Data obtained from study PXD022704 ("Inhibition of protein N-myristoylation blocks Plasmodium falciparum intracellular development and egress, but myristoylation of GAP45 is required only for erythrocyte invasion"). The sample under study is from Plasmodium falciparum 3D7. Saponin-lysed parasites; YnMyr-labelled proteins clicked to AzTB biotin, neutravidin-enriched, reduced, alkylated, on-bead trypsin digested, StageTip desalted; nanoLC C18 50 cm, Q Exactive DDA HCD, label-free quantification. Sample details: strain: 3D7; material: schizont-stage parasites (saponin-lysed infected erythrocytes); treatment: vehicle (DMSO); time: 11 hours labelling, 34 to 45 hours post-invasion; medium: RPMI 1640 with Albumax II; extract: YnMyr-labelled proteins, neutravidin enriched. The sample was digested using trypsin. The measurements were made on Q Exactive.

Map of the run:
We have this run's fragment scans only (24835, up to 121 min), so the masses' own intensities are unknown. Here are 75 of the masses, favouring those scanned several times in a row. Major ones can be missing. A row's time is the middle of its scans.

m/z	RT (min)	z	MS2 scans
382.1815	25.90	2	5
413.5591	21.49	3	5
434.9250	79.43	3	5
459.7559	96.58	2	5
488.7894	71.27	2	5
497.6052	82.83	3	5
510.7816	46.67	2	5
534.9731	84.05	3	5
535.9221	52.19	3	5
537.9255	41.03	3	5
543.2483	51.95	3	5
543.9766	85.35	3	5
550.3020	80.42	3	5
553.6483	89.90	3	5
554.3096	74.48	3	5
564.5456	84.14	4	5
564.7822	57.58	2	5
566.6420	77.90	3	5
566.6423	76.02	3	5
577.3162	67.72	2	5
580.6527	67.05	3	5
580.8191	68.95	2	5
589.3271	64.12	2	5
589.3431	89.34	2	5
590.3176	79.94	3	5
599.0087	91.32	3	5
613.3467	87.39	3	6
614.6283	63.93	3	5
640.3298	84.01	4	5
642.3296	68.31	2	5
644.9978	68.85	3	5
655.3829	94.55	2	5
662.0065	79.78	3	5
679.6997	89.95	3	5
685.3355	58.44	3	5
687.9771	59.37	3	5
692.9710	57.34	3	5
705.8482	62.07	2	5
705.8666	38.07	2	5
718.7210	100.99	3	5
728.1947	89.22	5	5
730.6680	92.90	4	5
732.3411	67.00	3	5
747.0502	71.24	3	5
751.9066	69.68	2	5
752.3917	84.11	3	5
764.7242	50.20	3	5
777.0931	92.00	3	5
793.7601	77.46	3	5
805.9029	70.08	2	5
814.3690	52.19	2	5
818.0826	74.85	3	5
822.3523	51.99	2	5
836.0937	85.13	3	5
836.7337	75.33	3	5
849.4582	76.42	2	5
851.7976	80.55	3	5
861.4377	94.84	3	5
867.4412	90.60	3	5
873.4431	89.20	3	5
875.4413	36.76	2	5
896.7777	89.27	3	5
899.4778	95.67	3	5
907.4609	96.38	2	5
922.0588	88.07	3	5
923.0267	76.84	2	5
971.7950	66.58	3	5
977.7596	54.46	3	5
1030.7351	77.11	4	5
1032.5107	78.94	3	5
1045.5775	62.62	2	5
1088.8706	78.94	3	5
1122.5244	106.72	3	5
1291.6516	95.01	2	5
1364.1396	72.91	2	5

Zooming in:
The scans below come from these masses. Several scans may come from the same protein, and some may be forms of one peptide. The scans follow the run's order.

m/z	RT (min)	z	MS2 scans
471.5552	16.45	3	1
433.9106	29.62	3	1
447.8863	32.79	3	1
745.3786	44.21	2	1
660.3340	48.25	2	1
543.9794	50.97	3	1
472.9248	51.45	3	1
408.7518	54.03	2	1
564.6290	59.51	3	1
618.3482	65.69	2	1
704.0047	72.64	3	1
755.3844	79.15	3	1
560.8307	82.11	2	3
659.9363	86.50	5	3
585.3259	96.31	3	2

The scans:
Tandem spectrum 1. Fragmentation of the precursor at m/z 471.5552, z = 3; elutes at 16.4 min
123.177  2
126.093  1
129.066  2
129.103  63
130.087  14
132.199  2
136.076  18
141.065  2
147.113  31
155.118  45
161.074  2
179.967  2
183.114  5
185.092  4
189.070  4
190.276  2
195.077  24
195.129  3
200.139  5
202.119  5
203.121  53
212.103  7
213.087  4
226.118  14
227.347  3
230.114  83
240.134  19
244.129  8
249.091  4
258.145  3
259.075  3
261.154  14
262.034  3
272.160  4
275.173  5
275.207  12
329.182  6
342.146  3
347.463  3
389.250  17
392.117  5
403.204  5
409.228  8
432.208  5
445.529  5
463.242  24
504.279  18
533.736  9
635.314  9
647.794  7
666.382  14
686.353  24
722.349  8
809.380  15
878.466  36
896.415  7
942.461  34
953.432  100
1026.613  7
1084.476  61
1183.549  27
Shortlist: {"TQVMGSSSMDKNK": "99%"}
From: Acyl-CoA synthetase (PF3D7_1238800, Q8I535)
What each peak is: y(1)-H2O 129.10 | y(1)-NH3 130.09 | y(1) 147.11 | internal MG-CO 161.07 | internal MG 189.07 | y(3)++ 195.13 | a(2) 202.12 | b(2)-H2O 212.10 | b(2)-NH3 213.09 | b(2) 230.11 | y(2)-NH3 244.13 | y(2) 261.15 | b(3) 329.18 | y(3) 389.25 | y(4) 504.28 | y(10)-H2O++ 533.74 | y(5) 635.31 | y(12)-NH3++ 647.79 | y(6) 722.35 | y(7) 809.38 | y(8) 896.42 | y(9) 953.43 | y(10) 1084.48 | y(11) 1183.55

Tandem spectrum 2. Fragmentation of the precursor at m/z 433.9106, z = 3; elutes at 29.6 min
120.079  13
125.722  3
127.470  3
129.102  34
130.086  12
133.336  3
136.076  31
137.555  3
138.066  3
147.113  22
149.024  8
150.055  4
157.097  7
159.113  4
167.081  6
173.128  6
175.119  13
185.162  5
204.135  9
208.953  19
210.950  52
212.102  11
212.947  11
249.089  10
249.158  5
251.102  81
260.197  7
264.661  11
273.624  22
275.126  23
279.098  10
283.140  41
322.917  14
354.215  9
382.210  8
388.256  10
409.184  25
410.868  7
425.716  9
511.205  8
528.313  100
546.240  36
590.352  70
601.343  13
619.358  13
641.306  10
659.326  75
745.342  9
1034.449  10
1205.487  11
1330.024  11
Shortlist: {"HHGVDIIPNAVK": "99%"}
From: Coatomer subunit beta, putative (PF3D7_1429800, Q8ILG6)
What each peak is: y(1)-H2O 129.10 | y(1)-NH3 130.09 | b(2)++ 138.07 | y(1) 147.11 | y(3)++ 159.11 | y(5)++ 264.66 | b(5)++ 273.62 | b(2) 275.13 | internal PNA 283.14 | internal PNAV 382.21 | internal HGVD 409.18 | y(5) 528.31 | b(5) 546.24 | b(6) 659.33

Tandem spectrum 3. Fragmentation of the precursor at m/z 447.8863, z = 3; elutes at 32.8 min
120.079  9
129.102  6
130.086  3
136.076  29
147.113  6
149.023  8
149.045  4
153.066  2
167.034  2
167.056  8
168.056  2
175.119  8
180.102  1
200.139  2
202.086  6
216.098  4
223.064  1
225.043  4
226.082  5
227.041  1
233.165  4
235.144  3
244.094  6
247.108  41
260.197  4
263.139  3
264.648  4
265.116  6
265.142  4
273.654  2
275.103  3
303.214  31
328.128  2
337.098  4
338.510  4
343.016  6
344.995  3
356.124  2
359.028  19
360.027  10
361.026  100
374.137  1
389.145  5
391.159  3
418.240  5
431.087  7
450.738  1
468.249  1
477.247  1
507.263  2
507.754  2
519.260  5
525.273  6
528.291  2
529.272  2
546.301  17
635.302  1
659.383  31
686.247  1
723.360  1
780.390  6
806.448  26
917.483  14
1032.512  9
Shortlist: {"EYNEFLQDKR": "99%"}
From: High molecular weight rhoptry protein 2 (RhopH2, C0H571)
What each peak is: immonium F 120.08 | immonium Y 136.08 | y(1) 175.12 | internal NE-CO 216.10 | internal NE-H2O 226.08 | internal NE 244.09 | y(4)-H2O++ 264.65 | a(2) 265.12 | y(4)-NH3++ 265.14 | y(4)++ 273.65 | b(2)-H2O 275.10 | y(2) 303.21 | b(3)-H2O 389.15 | internal NEF 391.16 | y(3) 418.24 | y(7)++ 468.25 | y(8)++ 525.27 | y(4)-H2O 528.29 | y(4)-NH3 529.27 | y(4) 546.30 | y(5) 659.38 | y(6) 806.45 | y(7)-H2O 917.48 | y(8)-NH3 1032.51

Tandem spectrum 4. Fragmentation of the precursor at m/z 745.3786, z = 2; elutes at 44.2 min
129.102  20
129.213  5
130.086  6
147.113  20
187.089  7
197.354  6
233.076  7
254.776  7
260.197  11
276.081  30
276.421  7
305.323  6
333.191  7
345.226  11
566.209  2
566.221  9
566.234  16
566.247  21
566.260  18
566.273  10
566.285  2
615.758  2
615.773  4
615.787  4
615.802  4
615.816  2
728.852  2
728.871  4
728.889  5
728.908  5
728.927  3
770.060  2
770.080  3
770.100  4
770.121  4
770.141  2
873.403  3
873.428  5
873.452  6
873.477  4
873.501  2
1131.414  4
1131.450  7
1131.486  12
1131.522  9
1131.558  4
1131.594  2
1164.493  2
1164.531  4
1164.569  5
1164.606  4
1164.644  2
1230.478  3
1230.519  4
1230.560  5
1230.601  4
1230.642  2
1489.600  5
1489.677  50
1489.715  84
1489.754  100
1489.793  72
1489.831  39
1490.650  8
Shortlist: unknown

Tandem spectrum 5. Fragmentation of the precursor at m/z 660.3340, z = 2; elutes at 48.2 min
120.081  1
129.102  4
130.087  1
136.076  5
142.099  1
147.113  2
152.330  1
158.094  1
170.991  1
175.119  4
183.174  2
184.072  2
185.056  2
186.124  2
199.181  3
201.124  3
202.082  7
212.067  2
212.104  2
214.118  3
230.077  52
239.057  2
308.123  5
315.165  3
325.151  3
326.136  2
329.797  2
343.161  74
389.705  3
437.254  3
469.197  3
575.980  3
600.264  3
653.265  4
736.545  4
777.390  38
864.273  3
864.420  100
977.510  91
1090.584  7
Shortlist: {"NDIISPNEYVR": "99%"}
From: Coatomer subunit beta, putative (PF3D7_1429800, Q8ILG6)
What each peak is: immonium Y 136.08 | y(1)-NH3 158.09 | y(1) 175.12 | internal IS 201.12 | a(2) 202.08 | b(2)-H2O 212.07 | internal PN 212.10 | b(2) 230.08 | a(3) 315.17 | b(3)-H2O 325.15 | b(3)-NH3 326.14 | b(3) 343.16 | y(3) 437.25 | y(6) 777.39 | y(7) 864.42 | y(8) 977.51 | y(9) 1090.58

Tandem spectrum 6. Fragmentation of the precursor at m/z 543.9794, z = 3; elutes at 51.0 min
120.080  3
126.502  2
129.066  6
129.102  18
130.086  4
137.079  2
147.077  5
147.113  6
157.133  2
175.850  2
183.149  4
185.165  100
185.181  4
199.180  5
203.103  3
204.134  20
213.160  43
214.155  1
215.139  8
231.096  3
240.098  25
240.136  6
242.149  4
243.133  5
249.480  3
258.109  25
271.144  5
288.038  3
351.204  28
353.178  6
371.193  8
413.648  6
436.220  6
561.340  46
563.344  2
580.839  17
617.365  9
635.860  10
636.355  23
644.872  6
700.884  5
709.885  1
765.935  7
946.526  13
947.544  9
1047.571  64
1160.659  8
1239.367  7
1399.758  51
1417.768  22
Shortlist: {"VLEQLTEQKPIFGK": "99%"}
From: 60S ribosomal protein L11a, putative (PF3D7_0719600, Q8IBQ6)
What each peak is: immonium F 120.08 | y(1)-H2O 129.10 | y(1)-NH3 130.09 | y(1) 147.11 | a(2) 185.17 | internal TE-CO 203.10 | y(2) 204.13 | b(2) 213.16 | internal QL-CO 214.16 | internal LT 215.14 | internal TE 231.10 | internal EQ-H2O 240.10 | internal QL 242.15 | internal LE 243.13 | internal EQ 258.11 | y(3) 351.20 | internal LEQ 371.19 | y(5) 561.34 | y(10)++ 580.84 | y(11)-H2O++ 635.86 | y(11)-NH3++ 636.36 | y(11)++ 644.87 | y(12)-NH3++ 700.88 | y(13)++ 765.94 | y(8) 946.53 | y(9) 1047.57 | y(10) 1160.66 | y(12)-H2O 1399.76 | y(12) 1417.77

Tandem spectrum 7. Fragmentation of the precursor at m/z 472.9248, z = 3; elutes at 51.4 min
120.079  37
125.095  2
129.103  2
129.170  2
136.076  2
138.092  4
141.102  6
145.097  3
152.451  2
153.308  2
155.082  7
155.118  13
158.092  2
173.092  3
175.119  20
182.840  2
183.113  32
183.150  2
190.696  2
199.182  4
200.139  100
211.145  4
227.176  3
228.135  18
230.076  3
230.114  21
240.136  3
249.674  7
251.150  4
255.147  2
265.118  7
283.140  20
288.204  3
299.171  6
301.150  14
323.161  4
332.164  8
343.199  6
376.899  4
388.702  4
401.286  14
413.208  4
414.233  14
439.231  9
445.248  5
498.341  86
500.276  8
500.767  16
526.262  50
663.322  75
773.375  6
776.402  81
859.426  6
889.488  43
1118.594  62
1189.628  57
Shortlist: {"NLATQILHSTYR": "99%"}
From: Uncharacterized protein (PF3D7_1223000, Q8I5I5)
What each peak is: immonium Y 136.08 | internal AT-CO 145.10 | internal AT-H2O 155.08 | y(1)-NH3 158.09 | internal AT 173.09 | y(1) 175.12 | internal IL-CO 199.18 | a(2) 200.14 | internal IL 227.18 | b(2) 228.14 | internal TQ 230.11 | internal LH 251.15 | internal TY 265.12 | internal ATQ-H2O 283.14 | b(3) 299.17 | internal ATQ 301.15 | y(5)-H2O++ 323.16 | y(5)++ 332.16 | internal TQI 343.20 | y(6)++ 388.70 | internal LATQ 414.23 | y(3) 439.23 | y(7)++ 445.25 | y(8)-H2O++ 500.28 | y(8)-NH3++ 500.77 | y(4) 526.26 | y(5) 663.32 | y(6) 776.40 | y(7) 889.49 | y(9) 1118.59 | y(10) 1189.63

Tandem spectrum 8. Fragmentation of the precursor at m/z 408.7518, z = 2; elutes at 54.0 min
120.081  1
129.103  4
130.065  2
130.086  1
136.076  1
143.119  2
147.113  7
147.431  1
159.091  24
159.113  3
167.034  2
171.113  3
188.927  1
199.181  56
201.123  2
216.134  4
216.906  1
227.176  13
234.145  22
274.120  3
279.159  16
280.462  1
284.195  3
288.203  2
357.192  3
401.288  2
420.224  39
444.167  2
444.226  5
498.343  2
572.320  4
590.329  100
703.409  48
Shortlist: {"ILGIWSK": "99%"}
From: Acyl-CoA synthetase (PF3D7_1238800, Q8I535)
What each peak is: y(1)-H2O 129.10 | y(1)-NH3 130.09 | internal LG-CO 143.12 | y(1) 147.11 | immonium W 159.09 | internal LG 171.11 | a(2) 199.18 | y(2)-H2O 216.13 | b(2) 227.18 | y(2) 234.15 | internal WS 274.12 | b(3) 284.20 | internal GIW 357.19 | y(3) 420.22 | internal GIWS 444.23 | y(5)-H2O 572.32 | y(5) 590.33 | y(6) 703.41

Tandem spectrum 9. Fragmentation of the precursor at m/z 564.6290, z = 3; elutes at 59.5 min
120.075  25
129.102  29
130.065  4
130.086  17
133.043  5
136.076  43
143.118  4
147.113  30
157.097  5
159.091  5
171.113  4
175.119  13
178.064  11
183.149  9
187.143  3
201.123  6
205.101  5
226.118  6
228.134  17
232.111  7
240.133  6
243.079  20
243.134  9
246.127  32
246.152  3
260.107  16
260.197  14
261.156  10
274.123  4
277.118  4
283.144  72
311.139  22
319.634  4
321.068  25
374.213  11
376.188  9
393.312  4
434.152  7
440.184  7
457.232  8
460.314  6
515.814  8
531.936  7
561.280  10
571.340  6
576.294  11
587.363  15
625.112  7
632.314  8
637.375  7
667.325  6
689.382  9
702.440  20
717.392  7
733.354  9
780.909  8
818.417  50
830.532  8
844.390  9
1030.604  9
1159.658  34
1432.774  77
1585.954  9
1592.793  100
Shortlist: {"VC[Carbamidomethyl]C[Carbamidomethyl]IEAEKLESLIK": "99%"}
From: Acyl-CoA synthetase (PF3D7_1238800, Q8I535)
What each peak is: y(1)-H2O 129.10 | y(1)-NH3 130.09 | immonium C(cam) 133.04 | y(1) 147.11 | y(3)++ 187.14 | a(2) 232.11 | b(2) 260.11 | y(2) 260.20 | internal C[Carbamidomethyl]C[Carbamidomethyl]I 434.15 | y(4) 460.31 | y(9)++ 515.81 | y(5)-H2O 571.34 | y(6) 702.44 | y(7) 830.53 | y(9) 1030.60 | y(10) 1159.66 | y(12) 1432.77 | y(13) 1592.79

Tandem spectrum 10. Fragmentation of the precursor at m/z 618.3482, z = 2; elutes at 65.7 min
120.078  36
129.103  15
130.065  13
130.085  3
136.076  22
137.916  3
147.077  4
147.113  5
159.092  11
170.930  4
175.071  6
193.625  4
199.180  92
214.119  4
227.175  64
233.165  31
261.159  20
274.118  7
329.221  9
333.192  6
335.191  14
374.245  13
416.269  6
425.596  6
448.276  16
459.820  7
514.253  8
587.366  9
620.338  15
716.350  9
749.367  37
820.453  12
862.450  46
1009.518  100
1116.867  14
Shortlist: {"ILFLEGDISTK": "99%"}
From: Coatomer subunit beta, putative (PF3D7_1429800, Q8ILG6)
What each peak is: y(1)-H2O 129.10 | y(1)-NH3 130.09 | y(1) 147.11 | a(2) 199.18 | b(2) 227.18 | internal LF-CO 233.17 | internal LF 261.16 | y(3) 335.19 | b(3) 374.25 | y(4) 448.28 | y(7) 749.37 | y(8) 862.45 | y(9) 1009.52

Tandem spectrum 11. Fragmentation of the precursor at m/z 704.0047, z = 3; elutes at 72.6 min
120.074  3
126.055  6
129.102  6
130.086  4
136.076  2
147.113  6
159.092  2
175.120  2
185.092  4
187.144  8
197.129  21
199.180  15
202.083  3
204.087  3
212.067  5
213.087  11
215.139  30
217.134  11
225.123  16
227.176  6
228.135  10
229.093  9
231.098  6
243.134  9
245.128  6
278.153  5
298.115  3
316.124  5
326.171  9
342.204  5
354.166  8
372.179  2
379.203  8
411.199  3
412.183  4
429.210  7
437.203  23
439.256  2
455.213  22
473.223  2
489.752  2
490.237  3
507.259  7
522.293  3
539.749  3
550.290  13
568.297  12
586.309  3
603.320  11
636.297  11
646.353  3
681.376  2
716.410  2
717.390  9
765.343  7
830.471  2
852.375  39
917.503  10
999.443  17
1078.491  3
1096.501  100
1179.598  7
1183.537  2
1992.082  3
Shortlist: {"ELETILNNSPFSEEQTMK": "99%"}
From: High molecular weight rhoptry protein 2 (RhopH2, C0H571)
What each peak is: y(1)-H2O 129.10 | y(1)-NH3 130.09 | y(1) 147.11 | internal SP 185.09 | internal IL-CO 199.18 | internal NS 202.08 | internal ET-H2O 213.09 | a(2) 215.14 | b(2)-H2O 225.12 | internal IL 227.18 | internal LN 228.14 | internal NN 229.09 | internal ET 231.10 | b(2) 243.13 | y(4)-H2O++ 245.13 | y(2) 278.15 | internal NNS-H2O 298.12 | internal NNS 316.12 | b(3)-H2O 354.17 | b(3) 372.18 | y(3) 379.20 | internal LNNS 429.21 | b(4)-H2O 455.21 | b(4) 473.22 | y(4)-NH3 490.24 | y(4) 507.26 | y(9)-H2O++ 539.75 | b(5)-H2O 568.30 | b(5) 586.31 | y(5) 636.30 | b(6)-H2O 681.38 | y(6) 765.34 | y(7) 852.38 | y(8) 999.44 | y(9)-H2O 1078.49 | y(9) 1096.50 | y(10) 1183.54

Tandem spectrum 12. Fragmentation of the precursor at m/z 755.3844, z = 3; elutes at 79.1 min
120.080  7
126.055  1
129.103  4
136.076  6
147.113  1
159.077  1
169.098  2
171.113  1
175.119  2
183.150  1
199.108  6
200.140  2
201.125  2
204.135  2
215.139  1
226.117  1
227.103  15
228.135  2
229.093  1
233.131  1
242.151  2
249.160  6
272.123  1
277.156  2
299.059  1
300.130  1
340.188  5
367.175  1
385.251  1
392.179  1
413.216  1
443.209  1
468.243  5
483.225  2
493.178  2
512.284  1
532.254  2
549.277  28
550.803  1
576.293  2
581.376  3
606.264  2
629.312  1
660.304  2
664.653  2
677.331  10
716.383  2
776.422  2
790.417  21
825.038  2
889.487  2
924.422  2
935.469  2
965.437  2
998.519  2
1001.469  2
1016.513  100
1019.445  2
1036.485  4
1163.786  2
Shortlist: {"IYDMTINNALVPEIQPYNR": "99%"}
From: High molecular weight rhoptry protein 2 (RhopH2, C0H571)
What each peak is: immonium Y 136.08 | y(1) 175.12 | internal PE-CO 199.11 | internal IN-CO 200.14 | internal TI 215.14 | internal QP 226.12 | internal PE 227.10 | internal IN 228.14 | internal NN 229.09 | internal IQ 242.15 | a(2) 249.16 | b(2) 277.16 | internal NNA 300.13 | internal PEI 340.19 | b(3) 392.18 | internal INNA 413.22 | internal PEIQ 468.24 | y(4)-NH3 532.25 | y(4) 549.28 | b(5)-H2O 606.26 | y(5)-NH3 660.30 | y(5) 677.33 | y(6) 790.42 | b(8) 965.44 | y(8) 1016.51 | b(9)-NH3 1019.45 | b(9) 1036.49

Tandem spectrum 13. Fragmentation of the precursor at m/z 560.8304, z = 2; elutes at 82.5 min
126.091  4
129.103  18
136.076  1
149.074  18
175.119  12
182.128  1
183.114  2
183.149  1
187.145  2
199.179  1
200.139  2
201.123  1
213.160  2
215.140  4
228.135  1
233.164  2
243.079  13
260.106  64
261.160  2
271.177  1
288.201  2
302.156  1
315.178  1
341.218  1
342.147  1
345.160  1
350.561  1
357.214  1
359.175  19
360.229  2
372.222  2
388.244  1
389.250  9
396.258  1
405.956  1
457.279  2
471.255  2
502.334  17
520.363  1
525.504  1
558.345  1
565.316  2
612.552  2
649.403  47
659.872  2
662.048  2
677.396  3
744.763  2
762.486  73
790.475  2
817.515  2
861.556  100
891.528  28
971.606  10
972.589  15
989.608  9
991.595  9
Shortlist: {"MQVLFITLR": "99%"}
From: High molecular weight rhoptry protein 2 (RhopH2, C0H571)
What each peak is: y(1) 175.12 | internal IT-CO 187.15 | internal QV-CO 200.14 | internal VL 213.16 | internal IT 215.14 | internal QV 228.14 | internal LF-CO 233.16 | b(2)-NH3 243.08 | b(2) 260.11 | internal LF 261.16 | y(2)-NH3 271.18 | y(2) 288.20 | internal QVL 341.22 | b(3)-NH3 342.15 | b(3) 359.18 | internal VLF 360.23 | y(3)-NH3 372.22 | y(3) 389.25 | y(4) 502.33 | y(5) 649.40 | y(6) 762.49 | y(7) 861.56 | y(8)-H2O 971.61 | y(8)-NH3 972.59 | y(8) 989.61

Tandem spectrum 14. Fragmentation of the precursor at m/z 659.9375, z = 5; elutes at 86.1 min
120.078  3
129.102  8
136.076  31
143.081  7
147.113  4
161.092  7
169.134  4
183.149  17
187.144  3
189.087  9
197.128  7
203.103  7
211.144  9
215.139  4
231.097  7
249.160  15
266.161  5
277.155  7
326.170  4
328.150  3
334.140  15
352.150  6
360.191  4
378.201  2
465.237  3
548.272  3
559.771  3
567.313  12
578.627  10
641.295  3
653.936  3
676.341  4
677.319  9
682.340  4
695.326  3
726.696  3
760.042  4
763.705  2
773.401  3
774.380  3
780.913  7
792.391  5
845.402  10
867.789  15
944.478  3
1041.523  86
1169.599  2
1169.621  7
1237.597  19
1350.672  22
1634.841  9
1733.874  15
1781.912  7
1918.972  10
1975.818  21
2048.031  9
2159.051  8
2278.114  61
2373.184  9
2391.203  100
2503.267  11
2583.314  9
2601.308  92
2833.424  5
Shortlist: {"STYLTEPILTEEHFNLTHKPVYDFSSVK": "99%"}
From: High molecular weight rhoptry protein 2 (RhopH2, C0H571)
What each peak is: immonium F 120.08 | y(1)-H2O 129.10 | immonium Y 136.08 | y(1) 147.11 | a(2) 161.09 | internal PV-CO 169.13 | internal PI-CO 183.15 | internal LT-CO 187.14 | b(2) 189.09 | internal PV 197.13 | internal TE-CO 203.10 | internal PI 211.14 | internal LT 215.14 | internal TE 231.10 | internal YL-CO 249.16 | internal HK 266.16 | internal YL 277.16 | internal TEP 328.15 | b(3)-H2O 334.14 | b(3) 352.15 | internal PVY 360.19 | internal TYL 378.20 | b(4) 465.24 | b(5)-H2O 548.27 | y(5) 567.31 | b(6)-H2O 677.32 | y(6) 682.34 | b(6) 695.33 | y(19)+++ 760.04 | y(7) 845.40 | y(22)+++ 867.79 | y(8) 944.48 | y(9) 1041.52 | y(10) 1169.62 | y(14) 1634.84 | y(15) 1781.91 | y(16) 1918.97 | y(17) 2048.03 | y(18)-H2O 2159.05 | y(19) 2278.11 | y(20)-H2O 2373.18 | y(20) 2391.20 | y(22)-H2O 2583.31 | y(22) 2601.31

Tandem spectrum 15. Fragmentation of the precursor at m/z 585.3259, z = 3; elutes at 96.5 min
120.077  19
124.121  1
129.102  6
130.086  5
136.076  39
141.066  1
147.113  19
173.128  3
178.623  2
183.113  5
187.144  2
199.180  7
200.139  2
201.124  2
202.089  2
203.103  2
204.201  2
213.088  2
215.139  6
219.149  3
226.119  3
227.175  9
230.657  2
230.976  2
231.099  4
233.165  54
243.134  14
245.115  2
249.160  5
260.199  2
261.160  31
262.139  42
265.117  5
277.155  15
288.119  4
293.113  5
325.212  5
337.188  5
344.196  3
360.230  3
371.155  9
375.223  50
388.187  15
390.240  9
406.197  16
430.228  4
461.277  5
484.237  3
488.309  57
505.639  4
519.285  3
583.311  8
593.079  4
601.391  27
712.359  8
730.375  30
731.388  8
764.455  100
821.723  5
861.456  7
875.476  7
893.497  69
Shortlist: {"LFVTEGTLEYLLLDK": "99%"}
From: High molecular weight rhoptry protein 2 (RhopH2, C0H571)
What each peak is: y(1)-H2O 129.10 | y(1)-NH3 130.09 | immonium Y 136.08 | y(1) 147.11 | internal VT-CO 173.13 | internal VT-H2O 183.11 | internal TL-CO 187.14 | internal LL-CO 199.18 | internal VT 201.12 | internal TE-CO 203.10 | internal TE-H2O 213.09 | internal TL 215.14 | internal LL 227.18 | internal TE 231.10 | a(2) 233.17 | internal LE 243.13 | y(2)-NH3 245.12 | internal YL-CO 249.16 | b(2) 261.16 | y(2) 262.14 | internal EY-CO 265.12 | internal YL 277.16 | internal TEG 288.12 | internal EY 293.11 | b(3) 360.23 | y(3) 375.22 | internal LEY-H2O 388.19 | internal YLL 390.24 | internal LEY 406.20 | b(4) 461.28 | y(4) 488.31 | internal LEYL 519.29 | y(5) 601.39 | b(7)-H2O 730.38 | y(6) 764.46 | y(7)-H2O 875.48 | y(7) 893.50

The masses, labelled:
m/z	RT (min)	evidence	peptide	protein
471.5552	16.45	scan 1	TQVMGSSSMDKNK	Acyl-CoA synthetase (Q8I535)
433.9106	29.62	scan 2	HHGVDIIPNAVK	Coatomer subunit beta, putative (Q8ILG6)
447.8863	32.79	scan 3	EYNEFLQDKR	RhopH2
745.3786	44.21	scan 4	no label	-
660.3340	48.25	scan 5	NDIISPNEYVR	Coatomer subunit beta, putative (Q8ILG6)
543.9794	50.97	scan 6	VLEQLTEQKPIFGK	60S ribosomal protein L11a, putative (Q8IBQ6)
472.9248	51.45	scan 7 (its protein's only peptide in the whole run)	NLATQILHSTYR	Uncharacterized protein (Q8I5I5) (rests on one peptide)
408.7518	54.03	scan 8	ILGIWSK	Acyl-CoA synthetase (Q8I535)
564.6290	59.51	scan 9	VC[Carbamidomethyl]C[Carbamidomethyl]IEAEKLESLIK	Acyl-CoA synthetase (Q8I535)
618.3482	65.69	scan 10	ILFLEGDISTK	Coatomer subunit beta, putative (Q8ILG6)
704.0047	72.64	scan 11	ELETILNNSPFSEEQTMK	RhopH2
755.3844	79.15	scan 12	IYDMTINNALVPEIQPYNR	RhopH2
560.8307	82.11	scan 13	MQVLFITLR	RhopH2
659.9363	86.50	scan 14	STYLTEPILTEEHFNLTHKPVYDFSSVK	RhopH2
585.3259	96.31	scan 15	LFVTEGTLEYLLLDK	RhopH2

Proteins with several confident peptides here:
- Scans 1, 8 and 9: 3 peptides of Acyl-CoA synthetase (PF3D7_1238800, Q8I535). These scans cover residues 151-157, 199-212 and 522-534 of its 792 residues.
- Scans 2, 5 and 10: 3 peptides of Coatomer subunit beta, putative (PF3D7_1429800, Q8ILG6). These scans cover residues 108-118, 166-177 and 182-192 of its 1370 residues.
- Scans 3, 11, 12, 13, 14 and 15: 6 peptides of High molecular weight rhoptry protein 2 (RhopH2, C0H571). These scans cover residues 995-1004, 1010-1027, 1114-1122, 1193-1207, 1234-1252 and 1295-1322 of its 1378 residues.